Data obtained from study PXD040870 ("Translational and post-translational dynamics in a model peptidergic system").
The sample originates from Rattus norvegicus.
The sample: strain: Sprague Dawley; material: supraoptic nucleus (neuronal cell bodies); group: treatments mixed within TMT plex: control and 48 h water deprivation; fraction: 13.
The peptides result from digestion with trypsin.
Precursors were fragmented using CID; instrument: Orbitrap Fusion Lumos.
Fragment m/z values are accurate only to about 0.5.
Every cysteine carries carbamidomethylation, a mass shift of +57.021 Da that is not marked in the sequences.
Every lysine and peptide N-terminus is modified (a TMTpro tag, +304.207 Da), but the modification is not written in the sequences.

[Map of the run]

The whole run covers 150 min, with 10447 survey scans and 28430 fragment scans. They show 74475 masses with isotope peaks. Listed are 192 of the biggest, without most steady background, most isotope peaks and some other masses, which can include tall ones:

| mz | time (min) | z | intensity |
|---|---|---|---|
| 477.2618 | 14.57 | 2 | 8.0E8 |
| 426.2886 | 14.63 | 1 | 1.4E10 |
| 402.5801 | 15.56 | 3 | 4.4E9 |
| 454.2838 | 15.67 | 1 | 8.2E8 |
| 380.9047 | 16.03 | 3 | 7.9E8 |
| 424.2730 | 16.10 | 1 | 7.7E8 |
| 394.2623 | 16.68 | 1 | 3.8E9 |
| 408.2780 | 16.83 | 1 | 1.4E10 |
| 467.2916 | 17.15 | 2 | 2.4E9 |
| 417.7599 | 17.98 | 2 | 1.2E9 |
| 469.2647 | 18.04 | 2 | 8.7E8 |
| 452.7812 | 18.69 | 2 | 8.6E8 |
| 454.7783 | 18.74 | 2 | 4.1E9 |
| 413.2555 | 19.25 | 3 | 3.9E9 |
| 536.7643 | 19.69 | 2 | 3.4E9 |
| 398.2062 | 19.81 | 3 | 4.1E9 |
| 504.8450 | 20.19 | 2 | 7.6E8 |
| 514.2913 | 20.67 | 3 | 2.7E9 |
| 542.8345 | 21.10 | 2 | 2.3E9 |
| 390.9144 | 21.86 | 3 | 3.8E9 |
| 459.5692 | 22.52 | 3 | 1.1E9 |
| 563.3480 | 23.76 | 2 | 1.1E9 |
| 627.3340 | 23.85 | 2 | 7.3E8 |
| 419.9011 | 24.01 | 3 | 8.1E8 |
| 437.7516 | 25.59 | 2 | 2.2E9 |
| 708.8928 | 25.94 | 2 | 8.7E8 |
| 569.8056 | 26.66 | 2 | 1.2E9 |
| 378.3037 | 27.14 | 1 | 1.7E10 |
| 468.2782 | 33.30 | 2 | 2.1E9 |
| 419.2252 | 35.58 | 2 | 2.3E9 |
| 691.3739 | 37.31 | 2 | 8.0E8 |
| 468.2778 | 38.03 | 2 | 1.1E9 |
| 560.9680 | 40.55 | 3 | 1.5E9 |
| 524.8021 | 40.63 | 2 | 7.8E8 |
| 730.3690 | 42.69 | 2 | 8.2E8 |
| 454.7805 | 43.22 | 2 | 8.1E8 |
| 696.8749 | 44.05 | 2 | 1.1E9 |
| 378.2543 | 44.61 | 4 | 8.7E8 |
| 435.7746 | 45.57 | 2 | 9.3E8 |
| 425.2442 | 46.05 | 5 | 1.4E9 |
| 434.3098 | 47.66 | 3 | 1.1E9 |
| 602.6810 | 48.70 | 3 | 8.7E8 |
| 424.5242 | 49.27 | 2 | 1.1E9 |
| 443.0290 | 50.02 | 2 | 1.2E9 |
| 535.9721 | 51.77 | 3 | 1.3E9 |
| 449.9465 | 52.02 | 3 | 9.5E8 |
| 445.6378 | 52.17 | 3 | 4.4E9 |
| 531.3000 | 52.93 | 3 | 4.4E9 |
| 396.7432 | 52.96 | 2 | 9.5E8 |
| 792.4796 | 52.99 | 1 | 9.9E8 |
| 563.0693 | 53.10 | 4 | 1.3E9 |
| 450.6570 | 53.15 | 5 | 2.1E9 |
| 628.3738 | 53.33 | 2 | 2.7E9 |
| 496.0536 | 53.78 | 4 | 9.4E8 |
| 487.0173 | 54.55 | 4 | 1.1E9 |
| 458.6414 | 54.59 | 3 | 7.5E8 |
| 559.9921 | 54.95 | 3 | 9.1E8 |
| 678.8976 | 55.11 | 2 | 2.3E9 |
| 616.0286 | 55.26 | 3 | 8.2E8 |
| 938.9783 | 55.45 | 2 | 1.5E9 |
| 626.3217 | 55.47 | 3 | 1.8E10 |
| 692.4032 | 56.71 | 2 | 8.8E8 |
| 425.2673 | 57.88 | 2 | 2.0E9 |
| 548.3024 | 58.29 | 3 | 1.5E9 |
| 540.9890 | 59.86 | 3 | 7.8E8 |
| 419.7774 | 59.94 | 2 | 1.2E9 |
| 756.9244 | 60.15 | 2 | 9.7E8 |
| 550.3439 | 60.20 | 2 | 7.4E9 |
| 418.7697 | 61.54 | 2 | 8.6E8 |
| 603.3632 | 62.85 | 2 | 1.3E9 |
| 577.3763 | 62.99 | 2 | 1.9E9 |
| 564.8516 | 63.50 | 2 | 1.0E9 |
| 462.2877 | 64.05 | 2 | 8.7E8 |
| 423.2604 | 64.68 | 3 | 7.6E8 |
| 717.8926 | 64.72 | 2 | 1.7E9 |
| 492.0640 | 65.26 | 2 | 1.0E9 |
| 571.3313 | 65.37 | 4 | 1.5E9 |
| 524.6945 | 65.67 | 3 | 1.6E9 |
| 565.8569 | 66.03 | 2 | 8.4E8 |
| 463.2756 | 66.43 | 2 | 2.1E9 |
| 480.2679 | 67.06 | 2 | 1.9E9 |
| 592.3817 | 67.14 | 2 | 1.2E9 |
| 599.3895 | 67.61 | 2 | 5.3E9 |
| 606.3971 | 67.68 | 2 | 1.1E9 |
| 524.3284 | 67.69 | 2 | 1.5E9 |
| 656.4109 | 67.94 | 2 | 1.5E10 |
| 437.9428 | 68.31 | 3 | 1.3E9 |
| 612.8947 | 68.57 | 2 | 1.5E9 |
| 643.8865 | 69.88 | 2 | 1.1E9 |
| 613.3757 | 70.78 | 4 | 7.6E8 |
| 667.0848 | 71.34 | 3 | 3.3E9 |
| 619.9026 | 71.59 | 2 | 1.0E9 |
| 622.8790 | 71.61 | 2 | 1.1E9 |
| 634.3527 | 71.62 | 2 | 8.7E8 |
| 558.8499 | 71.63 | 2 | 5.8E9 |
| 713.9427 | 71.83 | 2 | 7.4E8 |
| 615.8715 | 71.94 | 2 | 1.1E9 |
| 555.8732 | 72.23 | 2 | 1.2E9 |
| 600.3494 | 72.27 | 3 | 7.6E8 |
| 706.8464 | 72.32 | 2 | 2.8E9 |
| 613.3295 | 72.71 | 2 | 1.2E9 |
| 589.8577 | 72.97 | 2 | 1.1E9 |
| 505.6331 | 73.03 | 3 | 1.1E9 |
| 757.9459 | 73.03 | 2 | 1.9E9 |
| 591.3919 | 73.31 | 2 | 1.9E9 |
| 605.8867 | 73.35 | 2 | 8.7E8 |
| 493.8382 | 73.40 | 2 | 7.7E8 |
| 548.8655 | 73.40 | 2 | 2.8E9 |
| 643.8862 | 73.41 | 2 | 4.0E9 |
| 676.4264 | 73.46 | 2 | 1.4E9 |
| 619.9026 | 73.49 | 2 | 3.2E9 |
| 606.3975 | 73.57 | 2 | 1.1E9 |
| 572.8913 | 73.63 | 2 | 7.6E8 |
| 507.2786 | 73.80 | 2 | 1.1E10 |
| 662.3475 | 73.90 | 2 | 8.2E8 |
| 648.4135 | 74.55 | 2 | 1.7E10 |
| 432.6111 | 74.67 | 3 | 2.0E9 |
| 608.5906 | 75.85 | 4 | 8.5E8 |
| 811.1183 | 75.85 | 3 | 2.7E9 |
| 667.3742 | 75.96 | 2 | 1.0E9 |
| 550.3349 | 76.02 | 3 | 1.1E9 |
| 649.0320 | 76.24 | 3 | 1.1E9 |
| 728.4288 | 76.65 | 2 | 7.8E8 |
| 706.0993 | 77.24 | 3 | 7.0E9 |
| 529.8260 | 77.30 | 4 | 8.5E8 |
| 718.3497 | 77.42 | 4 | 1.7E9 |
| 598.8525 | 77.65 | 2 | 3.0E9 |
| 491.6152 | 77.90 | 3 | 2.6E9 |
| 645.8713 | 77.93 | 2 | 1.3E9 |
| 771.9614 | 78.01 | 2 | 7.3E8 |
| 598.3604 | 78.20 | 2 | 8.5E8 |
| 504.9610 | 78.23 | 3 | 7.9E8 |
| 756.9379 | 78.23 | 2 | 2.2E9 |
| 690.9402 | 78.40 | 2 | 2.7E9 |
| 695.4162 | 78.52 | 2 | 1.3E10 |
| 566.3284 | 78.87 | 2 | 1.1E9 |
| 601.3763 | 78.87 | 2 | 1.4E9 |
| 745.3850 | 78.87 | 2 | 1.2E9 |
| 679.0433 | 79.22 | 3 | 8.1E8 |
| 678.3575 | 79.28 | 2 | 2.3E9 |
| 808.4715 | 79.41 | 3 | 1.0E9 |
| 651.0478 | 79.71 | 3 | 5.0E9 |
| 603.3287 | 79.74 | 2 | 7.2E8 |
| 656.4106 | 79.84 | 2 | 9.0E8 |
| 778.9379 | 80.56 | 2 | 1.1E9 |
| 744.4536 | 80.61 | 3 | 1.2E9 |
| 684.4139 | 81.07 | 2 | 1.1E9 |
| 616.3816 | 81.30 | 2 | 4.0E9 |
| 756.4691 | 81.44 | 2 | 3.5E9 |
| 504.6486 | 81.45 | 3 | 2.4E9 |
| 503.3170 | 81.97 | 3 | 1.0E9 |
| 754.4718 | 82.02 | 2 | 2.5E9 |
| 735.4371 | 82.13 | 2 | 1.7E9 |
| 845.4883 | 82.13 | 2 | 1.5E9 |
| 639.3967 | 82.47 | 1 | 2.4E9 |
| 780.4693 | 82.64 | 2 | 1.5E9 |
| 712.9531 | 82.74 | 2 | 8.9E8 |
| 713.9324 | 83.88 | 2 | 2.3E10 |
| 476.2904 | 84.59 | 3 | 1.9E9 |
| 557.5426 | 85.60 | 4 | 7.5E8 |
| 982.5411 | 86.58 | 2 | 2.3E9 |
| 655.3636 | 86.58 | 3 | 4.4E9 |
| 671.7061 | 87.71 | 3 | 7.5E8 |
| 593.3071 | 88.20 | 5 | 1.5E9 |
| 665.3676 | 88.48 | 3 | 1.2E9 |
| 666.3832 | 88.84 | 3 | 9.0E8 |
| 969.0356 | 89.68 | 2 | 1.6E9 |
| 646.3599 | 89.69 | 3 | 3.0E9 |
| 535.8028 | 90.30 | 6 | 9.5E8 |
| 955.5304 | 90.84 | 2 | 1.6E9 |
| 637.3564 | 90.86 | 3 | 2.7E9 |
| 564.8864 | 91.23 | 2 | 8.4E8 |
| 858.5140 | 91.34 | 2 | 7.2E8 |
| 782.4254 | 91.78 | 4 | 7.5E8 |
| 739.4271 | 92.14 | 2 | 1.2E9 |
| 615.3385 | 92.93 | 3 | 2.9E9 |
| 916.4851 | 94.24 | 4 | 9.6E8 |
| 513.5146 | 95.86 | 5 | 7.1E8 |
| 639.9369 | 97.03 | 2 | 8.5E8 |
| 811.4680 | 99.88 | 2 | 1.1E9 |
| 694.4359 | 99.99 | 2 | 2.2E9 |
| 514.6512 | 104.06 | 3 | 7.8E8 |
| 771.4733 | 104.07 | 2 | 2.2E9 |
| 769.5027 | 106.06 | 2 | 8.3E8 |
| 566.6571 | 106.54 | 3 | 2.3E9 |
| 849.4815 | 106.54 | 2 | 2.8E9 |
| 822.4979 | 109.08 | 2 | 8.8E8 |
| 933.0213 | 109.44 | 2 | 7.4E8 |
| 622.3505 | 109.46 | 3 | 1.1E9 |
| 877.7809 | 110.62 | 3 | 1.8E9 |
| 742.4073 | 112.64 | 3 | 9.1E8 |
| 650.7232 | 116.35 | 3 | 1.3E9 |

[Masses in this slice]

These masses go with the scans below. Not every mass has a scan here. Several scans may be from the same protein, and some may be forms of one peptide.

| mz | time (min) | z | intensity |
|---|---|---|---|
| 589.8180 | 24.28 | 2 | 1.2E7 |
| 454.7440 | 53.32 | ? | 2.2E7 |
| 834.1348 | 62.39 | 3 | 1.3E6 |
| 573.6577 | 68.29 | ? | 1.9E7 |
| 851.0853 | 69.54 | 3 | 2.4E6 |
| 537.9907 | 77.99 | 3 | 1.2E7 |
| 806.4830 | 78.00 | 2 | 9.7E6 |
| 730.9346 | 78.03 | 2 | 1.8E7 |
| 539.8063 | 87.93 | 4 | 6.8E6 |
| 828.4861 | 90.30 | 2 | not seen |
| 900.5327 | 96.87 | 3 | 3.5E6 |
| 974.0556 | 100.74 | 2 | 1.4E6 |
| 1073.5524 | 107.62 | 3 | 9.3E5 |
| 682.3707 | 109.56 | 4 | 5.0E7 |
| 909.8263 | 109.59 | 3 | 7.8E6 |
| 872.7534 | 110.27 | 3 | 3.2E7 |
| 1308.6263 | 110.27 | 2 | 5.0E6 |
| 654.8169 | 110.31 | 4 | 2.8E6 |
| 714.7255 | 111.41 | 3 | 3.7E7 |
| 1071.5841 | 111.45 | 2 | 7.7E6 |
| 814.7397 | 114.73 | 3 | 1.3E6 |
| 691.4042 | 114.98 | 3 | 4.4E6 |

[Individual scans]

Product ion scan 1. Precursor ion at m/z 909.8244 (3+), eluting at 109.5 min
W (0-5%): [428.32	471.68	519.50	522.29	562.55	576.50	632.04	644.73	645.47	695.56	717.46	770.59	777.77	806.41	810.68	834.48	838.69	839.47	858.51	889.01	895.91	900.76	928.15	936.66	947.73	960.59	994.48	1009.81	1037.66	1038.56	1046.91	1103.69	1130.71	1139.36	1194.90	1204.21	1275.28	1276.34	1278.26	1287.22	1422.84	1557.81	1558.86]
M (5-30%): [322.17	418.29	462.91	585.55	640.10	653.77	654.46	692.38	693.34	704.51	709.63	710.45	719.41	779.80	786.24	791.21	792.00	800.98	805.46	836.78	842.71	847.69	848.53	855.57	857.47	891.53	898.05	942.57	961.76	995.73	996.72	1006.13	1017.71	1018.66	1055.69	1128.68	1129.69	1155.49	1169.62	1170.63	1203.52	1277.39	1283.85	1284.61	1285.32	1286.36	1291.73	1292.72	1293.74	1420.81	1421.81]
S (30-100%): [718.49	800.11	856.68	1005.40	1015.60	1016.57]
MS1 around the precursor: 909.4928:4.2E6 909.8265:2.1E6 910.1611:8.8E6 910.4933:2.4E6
Possible peptides:
1) IANDHSLN(+0.98)HEYLPILGLAEFR | toss-up
2) IANDHSLNHEYLPILGLAEFR isolated at M+1 | long shot
Either deamidation, or the instrument picked a heavier isotope.
Protein: Aspartate aminotransferase, cytoplasmic (Got1, P13221), if the peptide is right
Fragment ions (first sequence):
718.49 b4
1015.60 y9
856.68 b12^2+
1016.57 y9 isotope
800.11 b11^2+
1005.40 y17^2+
1291.73 y11
1292.72 y11 isotope
1128.68 y10
1129.69 y10 isotope
996.72 y17-H2O^2+
719.41 b4 isotope
1420.81 y12
692.38 y6
654.46 b9^2+
1421.81 y12 isotope
779.80 y13^2+
855.57 b5
1203.52 b19^2+
1277.39 b20^2+
805.46 y7
942.57 b6
1055.69 b7
322.17 y2
418.29 b1
1155.49 y20^2+
693.34 y6 isotope
522.29 y4
806.41 y7 isotope
1557.81 y13
1037.66 b7-H2O
1103.69 b17^2+

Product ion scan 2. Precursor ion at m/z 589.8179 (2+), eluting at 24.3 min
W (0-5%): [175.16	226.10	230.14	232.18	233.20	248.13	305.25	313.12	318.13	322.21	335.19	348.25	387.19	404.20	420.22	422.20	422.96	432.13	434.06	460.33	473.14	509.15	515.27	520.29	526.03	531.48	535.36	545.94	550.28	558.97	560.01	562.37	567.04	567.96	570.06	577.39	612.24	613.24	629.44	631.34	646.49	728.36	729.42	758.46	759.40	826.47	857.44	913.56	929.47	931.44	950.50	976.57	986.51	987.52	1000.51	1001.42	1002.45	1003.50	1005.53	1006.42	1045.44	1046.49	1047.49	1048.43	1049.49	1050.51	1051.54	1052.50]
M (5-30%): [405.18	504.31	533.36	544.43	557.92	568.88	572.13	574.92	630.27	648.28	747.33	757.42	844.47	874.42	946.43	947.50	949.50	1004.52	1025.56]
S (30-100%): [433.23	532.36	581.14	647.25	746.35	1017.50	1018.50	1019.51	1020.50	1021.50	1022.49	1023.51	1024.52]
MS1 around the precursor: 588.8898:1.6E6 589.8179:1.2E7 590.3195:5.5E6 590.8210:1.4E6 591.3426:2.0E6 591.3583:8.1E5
Possible peptides:
1) QVPQSCR | near certain
Protein: Solute carrier family 22 member 4 (Slc22a4, Q9R141) (or a close relative)
Fragment ions:
532.36 b2
647.25 y5
433.23 b1
581.14 prec-H2O^2+
746.35 y6
757.42 b4
630.27 y5-NH3
504.31 a2
1004.52 b6
405.18 y3-NH3 or a1
648.28 y5 isotope
844.47 b5
533.36 b2 isotope
747.33 y6 isotope
422.20 y3
629.44 b3
434.06 b1 isotope
1005.53 b6 isotope
175.16 y1
318.13 y2-NH3
550.28 y4
631.34 y5-NH3 isotope
986.51 b6-H2O
335.19 y2
826.47 b5-H2O
758.46 b4 isotope

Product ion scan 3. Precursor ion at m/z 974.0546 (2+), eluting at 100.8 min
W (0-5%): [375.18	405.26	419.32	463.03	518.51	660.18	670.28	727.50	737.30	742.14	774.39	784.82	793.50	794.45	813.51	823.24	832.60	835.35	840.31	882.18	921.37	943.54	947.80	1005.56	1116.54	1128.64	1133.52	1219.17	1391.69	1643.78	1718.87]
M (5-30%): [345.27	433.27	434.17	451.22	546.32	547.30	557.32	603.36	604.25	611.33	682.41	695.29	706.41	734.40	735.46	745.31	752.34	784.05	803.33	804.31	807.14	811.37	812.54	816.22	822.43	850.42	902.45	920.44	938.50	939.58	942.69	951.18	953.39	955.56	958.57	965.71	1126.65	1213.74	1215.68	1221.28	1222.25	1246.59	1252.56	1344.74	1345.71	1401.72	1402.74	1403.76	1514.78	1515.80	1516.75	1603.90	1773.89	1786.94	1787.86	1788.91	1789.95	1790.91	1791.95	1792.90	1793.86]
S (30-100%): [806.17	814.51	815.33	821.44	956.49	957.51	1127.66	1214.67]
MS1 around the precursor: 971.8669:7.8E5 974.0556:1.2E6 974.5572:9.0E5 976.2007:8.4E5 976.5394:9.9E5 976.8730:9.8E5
Possible peptides:
1) QLGMSPSQSGLLVGIR | near certain
Protein: Major facilitator superfamily domain-containing protein 6 (Mfsd6, A6INV8)
Fragment ions:
814.51 y8
815.33 y8 isotope
821.44 b5
433.27 b1
546.32 b2
1126.65 y11
1213.74 y12
822.43 b5 isotope
734.40 b4
603.36 b3
1401.72 y14
942.69 y9
803.33 b5-H2O
345.27 y3
706.41 a4
434.17 b1 isotope
1344.74 y13
557.32 y5
547.30 b2 isotope
1514.78 y15
1133.52 b8
727.50 y7
943.54 y9 isotope
793.50 a5
1005.56 b7
405.26 a1
1116.54 b8-NH3

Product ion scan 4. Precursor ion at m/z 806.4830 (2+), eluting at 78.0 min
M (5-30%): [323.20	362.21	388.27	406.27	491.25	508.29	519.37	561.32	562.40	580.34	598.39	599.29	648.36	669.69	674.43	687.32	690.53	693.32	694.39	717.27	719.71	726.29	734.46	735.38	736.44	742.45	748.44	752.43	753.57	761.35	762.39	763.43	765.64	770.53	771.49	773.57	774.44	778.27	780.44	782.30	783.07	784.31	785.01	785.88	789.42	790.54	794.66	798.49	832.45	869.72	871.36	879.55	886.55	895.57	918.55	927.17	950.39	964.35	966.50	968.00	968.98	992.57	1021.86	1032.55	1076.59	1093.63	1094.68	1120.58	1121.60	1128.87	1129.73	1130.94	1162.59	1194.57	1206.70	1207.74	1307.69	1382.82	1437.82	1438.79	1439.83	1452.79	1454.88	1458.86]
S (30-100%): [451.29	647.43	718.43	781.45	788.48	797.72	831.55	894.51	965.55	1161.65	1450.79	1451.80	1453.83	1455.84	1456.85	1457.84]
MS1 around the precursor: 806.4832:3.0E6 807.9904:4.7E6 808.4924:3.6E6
Possible peptides:
1) TLQALSNEK | near certain
Protein: RCG23159, isoform CRA_a (Dcx, A6KG86)
Fragment ions:
797.72 prec-H2O^2+
781.45 y4
718.43 b4
647.43 b3
451.29 y1
894.51 y5
831.55 b5
965.55 y6
1161.65 b8
1206.70 y8
1093.63 y7
694.39 y3
918.55 b6
406.27 b1
519.37 b2
580.34 y2
1032.55 b7
782.30 y4 isotope
1076.59 y7-NH3
895.57 y5 isotope
1162.59 b8 isotope
832.45 b5 isotope
1094.68 y7 isotope
648.36 b3 isotope
966.50 y6 isotope
1207.74 y8 isotope

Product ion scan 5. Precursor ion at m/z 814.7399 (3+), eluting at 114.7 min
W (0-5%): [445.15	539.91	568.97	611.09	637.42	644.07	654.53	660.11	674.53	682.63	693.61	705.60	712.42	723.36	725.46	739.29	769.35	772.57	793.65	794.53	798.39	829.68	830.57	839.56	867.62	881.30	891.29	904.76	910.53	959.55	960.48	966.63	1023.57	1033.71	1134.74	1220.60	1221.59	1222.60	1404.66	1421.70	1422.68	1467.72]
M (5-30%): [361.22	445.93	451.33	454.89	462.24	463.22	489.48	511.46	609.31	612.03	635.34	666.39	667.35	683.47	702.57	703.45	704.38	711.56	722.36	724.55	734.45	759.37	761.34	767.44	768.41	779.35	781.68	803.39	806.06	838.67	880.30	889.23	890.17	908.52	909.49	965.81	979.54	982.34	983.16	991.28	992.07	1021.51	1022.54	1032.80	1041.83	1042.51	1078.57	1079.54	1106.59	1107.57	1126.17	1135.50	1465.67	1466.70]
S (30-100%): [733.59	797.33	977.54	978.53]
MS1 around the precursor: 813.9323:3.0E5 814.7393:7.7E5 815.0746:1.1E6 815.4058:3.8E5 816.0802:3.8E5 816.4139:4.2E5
Possible peptides:
1) DSQSWIGGSNEPLTGFTWR | near certain
Protein: Atlastin GTPase 2 (Atl2, A0ABK0L7Q4)
Fragment ions:
733.59 b11^2+
977.54 y8
978.53 y8 isotope
1021.51 b6
908.52 b5
991.28 b16^2+
462.24 y3
767.44 y6
1022.54 b6 isotope
666.39 y5
711.56 y13^2+
889.23 b14^2+
909.49 b5 isotope
724.55 b11-H2O^2+
838.67 b13^2+
511.46 b6^2+
489.48 y8^2+
1041.83 b17^2+
463.22 y3 isotope
722.36 b4
361.22 y2
1465.67 b11
1078.57 b7
635.34 b3
609.31 y4
1106.59 y9
1135.50 b8
1422.68 y13 isotope
1421.70 y13
1222.60 b9
654.53 y11^2+
723.36 b4 isotope
1220.60 y10

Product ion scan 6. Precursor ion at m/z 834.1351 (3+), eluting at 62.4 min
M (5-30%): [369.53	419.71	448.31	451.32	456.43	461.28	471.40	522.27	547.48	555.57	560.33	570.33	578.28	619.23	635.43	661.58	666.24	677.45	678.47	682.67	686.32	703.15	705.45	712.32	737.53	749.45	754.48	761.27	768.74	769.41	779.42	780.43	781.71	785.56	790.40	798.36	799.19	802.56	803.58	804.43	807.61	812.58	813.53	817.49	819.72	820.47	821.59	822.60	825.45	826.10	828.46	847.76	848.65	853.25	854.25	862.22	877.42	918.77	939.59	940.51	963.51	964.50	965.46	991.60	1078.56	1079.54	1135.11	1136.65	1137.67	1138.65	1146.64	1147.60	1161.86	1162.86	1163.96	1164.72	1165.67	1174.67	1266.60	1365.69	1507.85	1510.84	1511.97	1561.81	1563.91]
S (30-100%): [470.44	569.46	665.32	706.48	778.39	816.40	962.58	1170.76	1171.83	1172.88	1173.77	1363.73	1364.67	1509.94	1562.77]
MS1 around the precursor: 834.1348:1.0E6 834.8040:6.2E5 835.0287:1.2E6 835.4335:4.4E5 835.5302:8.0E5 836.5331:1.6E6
Possible peptides:
1) KTTPTPSTNSVLSTSTNR | near certain
Protein: Serine/threonine-protein kinase MARK2 (Mark2, O08679)
Fragment ions:
470.44 b3^2+
569.46 b5^2+
1363.73 y13
665.32 y6
778.39 y7
1364.67 y13 isotope
1561.81 y15
737.53 b1
918.77 b12^2+
682.67 y13^2+
779.42 y7 isotope
862.22 b11^2+
877.42 y8
812.58 b10^2+
964.50 y9
939.59 b3
803.58 b10-H2O^2+
666.24 y6 isotope
1078.56 y10
661.58 b7^2+
369.53 b1^2+
781.71 y15^2+
578.28 y5
940.51 b3 isotope
560.33 y5-H2O
1266.60 y12
828.46 prec-H2O^3+
769.41 b9^2+
965.46 y9 isotope
761.27 y7-NH3

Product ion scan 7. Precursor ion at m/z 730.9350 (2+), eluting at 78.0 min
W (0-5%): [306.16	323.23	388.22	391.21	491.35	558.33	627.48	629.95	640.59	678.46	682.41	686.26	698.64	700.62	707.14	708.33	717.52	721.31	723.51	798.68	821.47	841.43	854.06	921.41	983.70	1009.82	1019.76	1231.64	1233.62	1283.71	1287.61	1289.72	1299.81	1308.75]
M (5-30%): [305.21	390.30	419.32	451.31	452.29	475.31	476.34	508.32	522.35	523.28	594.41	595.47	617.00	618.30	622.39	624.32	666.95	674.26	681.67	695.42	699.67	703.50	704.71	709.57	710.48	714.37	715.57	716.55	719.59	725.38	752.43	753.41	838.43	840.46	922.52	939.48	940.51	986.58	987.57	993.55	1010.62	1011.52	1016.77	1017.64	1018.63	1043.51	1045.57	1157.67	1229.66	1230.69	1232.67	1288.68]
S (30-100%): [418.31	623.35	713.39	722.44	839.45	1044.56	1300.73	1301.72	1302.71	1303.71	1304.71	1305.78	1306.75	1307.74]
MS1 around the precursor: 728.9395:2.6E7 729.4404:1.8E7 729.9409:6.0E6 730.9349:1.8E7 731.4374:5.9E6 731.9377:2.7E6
Possible peptides:
1) IGFSETAK | near certain
Protein: Vesicle-fusing ATPase (Nsf, Q9QUL6)
Fragment ions:
418.31 b1
839.45 y5
623.35 y3
451.31 y1
1043.51 y7
840.46 y5 isotope
390.30 a1
624.32 y3 isotope
419.32 b1 isotope
522.35 y2
475.31 b2
838.43 b5
622.39 b3
452.29 y1 isotope
986.58 y6
1010.62 b7
939.48 b6
752.43 y4
594.41 a3
476.34 b2 isotope
921.41 b6-H2O

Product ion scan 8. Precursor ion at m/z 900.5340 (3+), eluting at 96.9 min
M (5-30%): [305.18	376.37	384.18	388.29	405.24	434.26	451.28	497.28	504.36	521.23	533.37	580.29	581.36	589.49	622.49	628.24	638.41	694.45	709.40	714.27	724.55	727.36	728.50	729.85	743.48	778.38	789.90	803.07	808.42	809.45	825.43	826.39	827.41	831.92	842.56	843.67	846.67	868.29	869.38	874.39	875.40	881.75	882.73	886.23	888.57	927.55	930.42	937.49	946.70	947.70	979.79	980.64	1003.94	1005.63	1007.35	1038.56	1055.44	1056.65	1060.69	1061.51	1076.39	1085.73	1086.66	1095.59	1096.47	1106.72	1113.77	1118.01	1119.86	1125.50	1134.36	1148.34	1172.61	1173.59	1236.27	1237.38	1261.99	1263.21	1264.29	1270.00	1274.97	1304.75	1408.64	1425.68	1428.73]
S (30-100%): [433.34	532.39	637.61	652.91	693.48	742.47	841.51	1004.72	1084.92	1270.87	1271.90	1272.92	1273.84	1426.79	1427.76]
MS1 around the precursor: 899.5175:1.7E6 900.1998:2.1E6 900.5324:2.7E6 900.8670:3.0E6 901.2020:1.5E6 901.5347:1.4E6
Possible peptides:
1) QVPIVKPSFGTEDLEK | near certain
Protein: Dystonin (Dst, A0A8I5ZQD4)
Fragment ions:
1084.92 y14^2+
532.39 b2
637.61 b6^2+
1427.76 y10 isotope
433.34 b1 or y1-H2O
1426.79 y10
742.47 b4
693.48 y3
841.51 b5
451.28 y1
930.42 y11^2+
979.79 y12^2+
533.37 b2 isotope
803.07 b9^2+
1134.36 y15^2+
504.36 a2
842.56 b5 isotope
1095.59 y7
694.45 y3 isotope
937.49 y5
808.42 y4
946.70 b12^2+
743.48 b4 isotope
580.29 y2
1060.69 b14^2+
1038.56 y6
405.24 a1
724.55 b4-H2O
581.36 y2 isotope

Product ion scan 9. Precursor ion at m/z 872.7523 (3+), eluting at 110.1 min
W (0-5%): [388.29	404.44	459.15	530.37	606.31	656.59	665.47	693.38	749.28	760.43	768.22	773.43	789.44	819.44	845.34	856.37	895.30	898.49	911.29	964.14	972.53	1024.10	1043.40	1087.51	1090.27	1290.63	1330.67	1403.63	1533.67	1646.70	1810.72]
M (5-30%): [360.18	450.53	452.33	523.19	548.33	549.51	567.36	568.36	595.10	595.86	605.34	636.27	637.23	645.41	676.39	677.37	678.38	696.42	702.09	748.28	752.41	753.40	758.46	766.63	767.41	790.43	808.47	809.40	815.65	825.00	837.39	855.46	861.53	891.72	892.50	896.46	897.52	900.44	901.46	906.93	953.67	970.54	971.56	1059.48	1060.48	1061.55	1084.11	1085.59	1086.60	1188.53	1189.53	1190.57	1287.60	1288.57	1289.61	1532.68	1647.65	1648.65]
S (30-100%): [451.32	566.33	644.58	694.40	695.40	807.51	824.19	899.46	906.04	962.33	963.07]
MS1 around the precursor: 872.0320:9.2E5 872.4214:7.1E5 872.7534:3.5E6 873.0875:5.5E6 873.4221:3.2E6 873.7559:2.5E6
Possible peptides:
1) GNEFFCEVDEDYIQDK | near certain
Protein: Casein kinase II subunit beta (Csnk2b, P67874)
Fragment ions:
694.40 y3
566.33 y2
695.40 y3 isotope
962.33 b13^2+
644.58 b8^2+
807.51 y4
824.19 b11^2+
899.46 b5
451.32 y1
567.36 y2 isotope
677.37 y3-NH3
808.47 y4 isotope
752.41 b4
1287.60 b8
766.63 b10^2+
753.40 b4 isotope
676.39 y3-H2O
1059.48 b6
605.34 b3
1188.53 b7
452.33 y1 isotope
1085.59 y6
970.54 y5
678.38 y3-NH3 isotope
1060.48 b6 isotope
896.46 b12-H2O^2+
548.33 y2-H2O
790.43 y4-NH3
606.31 b3 isotope
789.44 y4-H2O
665.47 y8^2+
404.44 y4^2+
1646.70 b11

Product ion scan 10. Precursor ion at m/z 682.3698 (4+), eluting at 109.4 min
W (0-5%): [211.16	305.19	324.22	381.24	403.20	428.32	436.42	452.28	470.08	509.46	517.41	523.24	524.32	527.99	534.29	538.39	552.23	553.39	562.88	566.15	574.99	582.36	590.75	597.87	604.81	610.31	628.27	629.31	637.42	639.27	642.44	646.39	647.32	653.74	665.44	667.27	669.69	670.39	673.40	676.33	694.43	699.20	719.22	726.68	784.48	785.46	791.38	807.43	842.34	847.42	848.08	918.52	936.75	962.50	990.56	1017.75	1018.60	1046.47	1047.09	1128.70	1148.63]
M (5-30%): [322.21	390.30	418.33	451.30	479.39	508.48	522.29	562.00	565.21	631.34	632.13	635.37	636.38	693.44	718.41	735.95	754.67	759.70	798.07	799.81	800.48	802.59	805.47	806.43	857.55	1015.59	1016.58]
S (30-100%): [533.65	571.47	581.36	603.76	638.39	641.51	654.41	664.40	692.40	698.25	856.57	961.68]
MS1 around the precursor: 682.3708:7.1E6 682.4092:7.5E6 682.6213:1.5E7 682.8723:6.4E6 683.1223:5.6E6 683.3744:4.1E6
Possible peptides:
1) IANDHSLNHEYLPILGLAEFR | near certain
Protein: Aspartate aminotransferase, cytoplasmic (Got1, P13221)
Fragment ions:
856.57 b12^2+
641.51 b14^3+
571.47 b12^3+
692.40 y6
603.76 b13^3+
698.25 b16^3+
533.65 b11^3+
961.68 b14^2+
508.48 y9^2+
1015.59 y9
805.47 y7
418.33 b1
693.44 y6 isotope
522.29 y4
451.30 y3
635.37 y5
799.81 b11^2+
479.39 b10^3+
735.95 b17^3+
1016.58 y9 isotope
759.70 b18^3+
806.43 y7 isotope
322.21 y2
390.30 a1
636.38 y5 isotope
523.24 y4 isotope
918.52 y8
646.39 y11^2+
452.28 y3 isotope
403.20 y7^2+
305.19 y2-NH3
1128.70 y10

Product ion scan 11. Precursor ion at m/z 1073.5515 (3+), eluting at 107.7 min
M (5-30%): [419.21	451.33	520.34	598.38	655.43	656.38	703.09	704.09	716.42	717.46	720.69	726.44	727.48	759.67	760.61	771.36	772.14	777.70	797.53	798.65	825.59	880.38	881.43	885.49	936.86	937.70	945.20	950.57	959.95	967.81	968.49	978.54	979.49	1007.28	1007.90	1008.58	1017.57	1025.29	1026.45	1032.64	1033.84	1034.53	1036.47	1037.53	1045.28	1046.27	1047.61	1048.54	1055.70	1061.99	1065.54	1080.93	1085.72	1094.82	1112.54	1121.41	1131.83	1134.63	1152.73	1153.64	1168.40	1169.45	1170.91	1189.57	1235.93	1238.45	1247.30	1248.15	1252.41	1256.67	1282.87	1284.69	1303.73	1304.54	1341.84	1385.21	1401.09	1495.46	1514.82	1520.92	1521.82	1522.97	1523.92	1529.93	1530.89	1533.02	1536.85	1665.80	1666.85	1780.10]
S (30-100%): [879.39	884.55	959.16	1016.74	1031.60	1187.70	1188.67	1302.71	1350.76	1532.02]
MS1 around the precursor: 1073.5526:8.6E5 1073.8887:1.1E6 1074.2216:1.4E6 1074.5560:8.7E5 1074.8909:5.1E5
Possible peptides:
1) NTPVYVSSPTWENHN(+0.98)GVFSAAGFK | near certain
Protein: Aspartate aminotransferase, cytoplasmic (Got1, P13221)
Fragment ions:
1016.74 b15^2+
1187.70 y9
1188.67 y9 isotope
1302.71 y10
1350.76 b10
959.16 b14^2+
1031.60 y7
884.55 y6
879.39 b5
655.43 y3
978.54 b6
726.44 y4
1152.73 b8
1168.40 b18^2+
1303.73 y10 isotope
451.33 y1
716.42 b4
797.53 y5
520.34 b2
777.70 y12^2+
1282.87 b21^2+
880.38 b5 isotope
1032.64 y7 isotope
1153.64 b8 isotope
1121.41 y18^2+
1134.63 b8-H2O
1094.82 b17^2+
1665.80 b12 or y13-NH3
598.38 y2
1045.28 b16^2+
727.48 y4 isotope
717.46 b4 isotope
419.21 b1
1170.91 y19^2+
1284.69 y10-H2O
1247.30 b20^2+
1047.61 b7-H2O
1252.41 y20^2+
656.38 y3 isotope
885.49 y6 isotope
1536.85 b11
798.65 y5 isotope
1065.54 b7
1085.72 b17-H2O^2+

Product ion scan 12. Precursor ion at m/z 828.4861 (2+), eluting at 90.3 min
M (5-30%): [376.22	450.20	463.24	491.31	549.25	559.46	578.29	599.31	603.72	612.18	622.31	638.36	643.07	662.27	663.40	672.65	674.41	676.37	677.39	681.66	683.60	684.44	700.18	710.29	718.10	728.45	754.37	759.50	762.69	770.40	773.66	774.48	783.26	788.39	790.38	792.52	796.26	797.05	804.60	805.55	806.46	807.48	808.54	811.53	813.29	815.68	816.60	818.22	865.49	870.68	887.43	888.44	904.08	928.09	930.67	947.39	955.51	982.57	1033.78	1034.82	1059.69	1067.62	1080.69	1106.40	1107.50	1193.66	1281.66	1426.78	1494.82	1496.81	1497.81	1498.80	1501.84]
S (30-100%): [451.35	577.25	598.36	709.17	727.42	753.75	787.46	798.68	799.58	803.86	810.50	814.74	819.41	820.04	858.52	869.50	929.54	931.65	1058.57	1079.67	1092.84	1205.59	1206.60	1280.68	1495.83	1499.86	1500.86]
Possible peptides:
1) ASNPLAAEFK | near certain
Protein: Rho guanine nucleotide exchange factor 11 (Arhgef11, Q9ES67)
Fragment ions:
1079.67 y7
577.25 b3
598.36 y2
858.52 b6
869.50 y5
787.46 b5
1058.57 b8
727.42 y3
929.54 b7
451.35 y1
819.41 prec-H2O^2+
1205.59 b9
1280.68 y9
376.22 b1
1080.69 y7 isotope
1193.66 y8
463.24 b2
1059.69 b8 isotope
578.29 b3 isotope
549.25 a3
759.50 a5
930.67 b7 isotope
674.41 b4
870.68 y5 isotope
1281.66 y9 isotope
599.31 y2 isotope
788.39 b5 isotope
770.40 b5-NH3
728.45 y3 isotope
982.57 y6

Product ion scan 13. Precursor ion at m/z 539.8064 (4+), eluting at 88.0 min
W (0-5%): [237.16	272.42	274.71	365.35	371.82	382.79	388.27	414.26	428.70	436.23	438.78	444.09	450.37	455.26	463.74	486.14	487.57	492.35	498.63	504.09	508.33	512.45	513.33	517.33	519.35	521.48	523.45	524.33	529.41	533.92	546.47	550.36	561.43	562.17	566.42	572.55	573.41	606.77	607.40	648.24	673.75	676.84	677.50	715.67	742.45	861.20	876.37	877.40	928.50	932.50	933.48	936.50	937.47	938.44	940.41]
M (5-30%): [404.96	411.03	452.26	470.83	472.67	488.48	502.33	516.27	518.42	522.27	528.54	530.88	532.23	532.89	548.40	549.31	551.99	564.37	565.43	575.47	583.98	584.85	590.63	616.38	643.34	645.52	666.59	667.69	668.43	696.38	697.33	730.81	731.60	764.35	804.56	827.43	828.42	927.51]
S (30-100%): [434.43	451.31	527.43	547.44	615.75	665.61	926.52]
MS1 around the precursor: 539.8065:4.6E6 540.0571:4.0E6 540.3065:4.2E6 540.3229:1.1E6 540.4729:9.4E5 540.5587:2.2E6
Possible peptides:
1) MLFMVHPEYRPK | near certain
Protein: Casein kinase II subunit beta (Csnk2b, P67874)
Fragment ions:
547.44 y6^2+
434.43 y4^2+
926.52 b5
615.75 y7^2+
451.31 y1
665.61 y8^2+
411.03 y7^3+
827.43 b4
696.38 b3
532.23 b6^2+
645.52 b8^2+
927.51 b5 isotope
548.40 y2
828.42 b4 isotope
697.33 b3 isotope
452.26 y1 isotope
668.43 a3
436.23 b1

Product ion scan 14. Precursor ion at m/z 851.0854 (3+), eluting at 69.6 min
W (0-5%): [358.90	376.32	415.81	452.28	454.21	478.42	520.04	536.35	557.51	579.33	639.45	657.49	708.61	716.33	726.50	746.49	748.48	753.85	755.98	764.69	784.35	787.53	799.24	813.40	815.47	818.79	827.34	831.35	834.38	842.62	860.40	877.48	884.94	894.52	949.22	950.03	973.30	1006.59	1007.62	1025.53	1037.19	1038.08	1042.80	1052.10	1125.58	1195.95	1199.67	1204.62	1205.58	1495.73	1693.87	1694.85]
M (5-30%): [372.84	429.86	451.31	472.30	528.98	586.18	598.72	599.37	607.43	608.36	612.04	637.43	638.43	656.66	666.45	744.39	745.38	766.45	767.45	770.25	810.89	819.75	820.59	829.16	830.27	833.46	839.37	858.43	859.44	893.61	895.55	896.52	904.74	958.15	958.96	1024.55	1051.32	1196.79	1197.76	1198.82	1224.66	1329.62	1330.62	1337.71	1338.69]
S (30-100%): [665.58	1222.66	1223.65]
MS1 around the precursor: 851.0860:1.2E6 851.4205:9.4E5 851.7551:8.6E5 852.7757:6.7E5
Possible peptides:
1) ACAHNPTGTDPTEEEWK | near certain
Protein: Aspartate aminotransferase, cytoplasmic (Got1, P13221)
Fragment ions:
665.58 b10^2+
1222.66 y7
1223.65 y7 isotope
958.15 b15^2+
637.43 y2
858.43 b5
429.86 b5^2+
744.39 b4
451.31 y1
895.55 y4
893.61 b14^2+
859.44 b5 isotope
829.16 b13^2+
766.45 y3
612.04 y7^2+
1051.32 b16^2+
607.43 b3
1329.62 b10
745.38 b4 isotope
904.74 y13^2+
638.43 y2 isotope
896.52 y4 isotope
1024.55 y5
1337.71 y8
1330.62 b10 isotope
767.45 y3 isotope
608.36 b3 isotope
1338.69 y8 isotope
536.35 b2
1204.62 y7-H2O
452.28 y1 isotope
1025.53 y5 isotope
1693.87 y12
376.32 b1
557.51 b8^2+
1694.85 y12 isotope
1495.73 y10
877.48 y4-H2O
579.33 a3
1006.59 y5-H2O
1125.58 y6

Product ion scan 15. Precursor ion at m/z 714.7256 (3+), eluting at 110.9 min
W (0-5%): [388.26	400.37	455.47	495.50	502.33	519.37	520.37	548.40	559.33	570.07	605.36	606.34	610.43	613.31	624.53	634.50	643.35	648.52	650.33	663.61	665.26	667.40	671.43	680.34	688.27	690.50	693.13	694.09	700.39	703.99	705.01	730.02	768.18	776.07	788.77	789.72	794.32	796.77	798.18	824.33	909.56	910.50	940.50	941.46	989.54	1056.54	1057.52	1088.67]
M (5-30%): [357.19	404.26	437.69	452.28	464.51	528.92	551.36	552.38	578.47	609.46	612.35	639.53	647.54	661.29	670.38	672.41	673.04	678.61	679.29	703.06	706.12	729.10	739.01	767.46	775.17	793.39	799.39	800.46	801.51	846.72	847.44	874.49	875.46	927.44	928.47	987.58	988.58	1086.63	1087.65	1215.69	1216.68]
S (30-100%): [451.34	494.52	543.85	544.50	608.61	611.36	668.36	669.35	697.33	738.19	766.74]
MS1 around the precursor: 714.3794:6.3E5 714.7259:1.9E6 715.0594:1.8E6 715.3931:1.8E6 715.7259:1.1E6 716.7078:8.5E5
Possible peptides:
1) VFPPEIVEQMGCK | near certain
Protein: Vesicle-fusing ATPase (Nsf, Q9QUL6)
Fragment ions:
668.36 y3
738.19 b10^2+
608.61 b8^2+
611.36 y2
451.34 y1
766.74 b11^2+
669.35 y3 isotope
543.85 b7^2+
494.52 b6^2+
799.39 y4
551.36 b2
987.58 b6
1086.63 b7
988.58 b6 isotope
1087.65 b7 isotope
612.35 y2 isotope
800.46 y4 isotope
874.49 b5
452.28 y1 isotope
464.51 y5^2+
404.26 b1
846.72 b12^2+
729.10 b10-H2O^2+
672.41 b9^2+
875.46 b5 isotope
552.38 b2 isotope
927.44 y5
1215.69 b8
928.47 y5 isotope
1056.54 y6
1057.52 y6 isotope
650.33 y3-H2O

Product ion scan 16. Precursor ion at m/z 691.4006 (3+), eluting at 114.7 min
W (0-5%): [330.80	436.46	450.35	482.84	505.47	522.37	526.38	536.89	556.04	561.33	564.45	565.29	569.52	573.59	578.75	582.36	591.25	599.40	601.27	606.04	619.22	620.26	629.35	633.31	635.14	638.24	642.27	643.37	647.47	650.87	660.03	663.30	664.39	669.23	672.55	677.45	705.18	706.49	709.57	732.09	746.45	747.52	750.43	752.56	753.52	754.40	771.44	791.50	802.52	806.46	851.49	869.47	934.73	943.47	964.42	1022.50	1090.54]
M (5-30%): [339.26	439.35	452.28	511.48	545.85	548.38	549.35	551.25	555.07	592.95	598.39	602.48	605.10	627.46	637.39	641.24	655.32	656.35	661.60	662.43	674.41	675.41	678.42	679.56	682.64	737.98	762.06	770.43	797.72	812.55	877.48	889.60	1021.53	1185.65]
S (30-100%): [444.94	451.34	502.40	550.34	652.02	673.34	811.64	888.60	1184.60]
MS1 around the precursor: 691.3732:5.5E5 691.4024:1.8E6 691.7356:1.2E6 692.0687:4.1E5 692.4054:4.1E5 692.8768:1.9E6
Possible peptides:
1) AWLMASGYPLQVK | near certain
Protein: Splicing factor, arginine/serine-rich 14 (Predicted) (Sugp2, A6KA71)
Fragment ions:
451.34 y1
811.64 b12^2+
444.94 y5^2+
888.60 y5
1184.60 b8
550.34 y2
502.40 b7-H2O^2+
592.95 b8^2+
1185.65 b8 isotope
452.28 y1 isotope
889.60 y5 isotope
678.42 y3
598.39 y8^2+
1021.53 b7
511.48 b7^2+
551.25 y2 isotope
877.48 b5
964.42 b6
1022.50 b7 isotope
791.50 y4
806.46 b4

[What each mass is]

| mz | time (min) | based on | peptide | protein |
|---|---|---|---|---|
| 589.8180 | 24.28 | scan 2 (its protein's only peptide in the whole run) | QVPQSCR | Slc22a4 (or a close relative) (rests on one peptide) |
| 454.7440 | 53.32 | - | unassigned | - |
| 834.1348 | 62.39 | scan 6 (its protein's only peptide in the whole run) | KTTPTPSTNSVLSTSTNR | Mark2 (rests on one peptide) |
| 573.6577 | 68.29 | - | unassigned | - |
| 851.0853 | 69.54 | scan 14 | ACAHNPTGTDPTEEEWK | Got1 |
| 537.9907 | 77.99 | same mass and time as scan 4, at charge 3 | TLQALSNEK | Dcx |
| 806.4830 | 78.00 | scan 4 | TLQALSNEK | Dcx |
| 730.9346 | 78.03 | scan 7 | IGFSETAK | Nsf |
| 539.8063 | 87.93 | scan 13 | MLFMVHPEYRPK | Csnk2b |
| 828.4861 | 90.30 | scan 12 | ASNPLAAEFK | Arhgef11 |
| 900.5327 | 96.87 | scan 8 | QVPIVKPSFGTEDLEK | Dst |
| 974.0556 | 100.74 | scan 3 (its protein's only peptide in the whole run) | QLGMSPSQSGLLVGIR | Mfsd6 (rests on one peptide) |
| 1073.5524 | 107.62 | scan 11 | NTPVYVSSPTWENHN(+0.98)GVFSAAGFK | Got1 |
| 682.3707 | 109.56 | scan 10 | IANDHSLNHEYLPILGLAEFR | Got1 |
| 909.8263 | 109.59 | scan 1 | IANDHSLN(+0.98)HEYLPILGLAEFR (uncertain) | Got1, if the peptide is right |
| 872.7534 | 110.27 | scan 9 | GNEFFCEVDEDYIQDK | Csnk2b |
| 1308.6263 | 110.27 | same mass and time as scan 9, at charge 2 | GNEFFCEVDEDYIQDK | Csnk2b |
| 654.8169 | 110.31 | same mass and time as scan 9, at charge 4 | GNEFFCEVDEDYIQDK | Csnk2b |
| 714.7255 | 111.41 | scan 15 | VFPPEIVEQMGCK | Nsf |
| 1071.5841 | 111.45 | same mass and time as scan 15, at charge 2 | VFPPEIVEQMGCK | Nsf |
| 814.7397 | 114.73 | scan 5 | DSQSWIGGSNEPLTGFTWR | Atl2 |
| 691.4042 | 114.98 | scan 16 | AWLMASGYPLQVK | Sugp2 |

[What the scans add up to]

- Scans 7 and 15: 2 peptides of Vesicle-fusing ATPase (Nsf, Q9QUL6). These scans cover residues 239-251 and 574-581 of its 744 residues.
- Scans 9 and 13: 2 peptides of Casein kinase II subunit beta (Csnk2b, P67874). These scans cover residues 18-33 and 166-177 of its 215 residues.
- Scans 10, 11 and 14: 3 peptides of Aspartate aminotransferase, cytoplasmic (Got1, P13221). These scans cover residues 61-81, 131-154 and 191-207 of its 413 residues. Scan 1 may belong here too.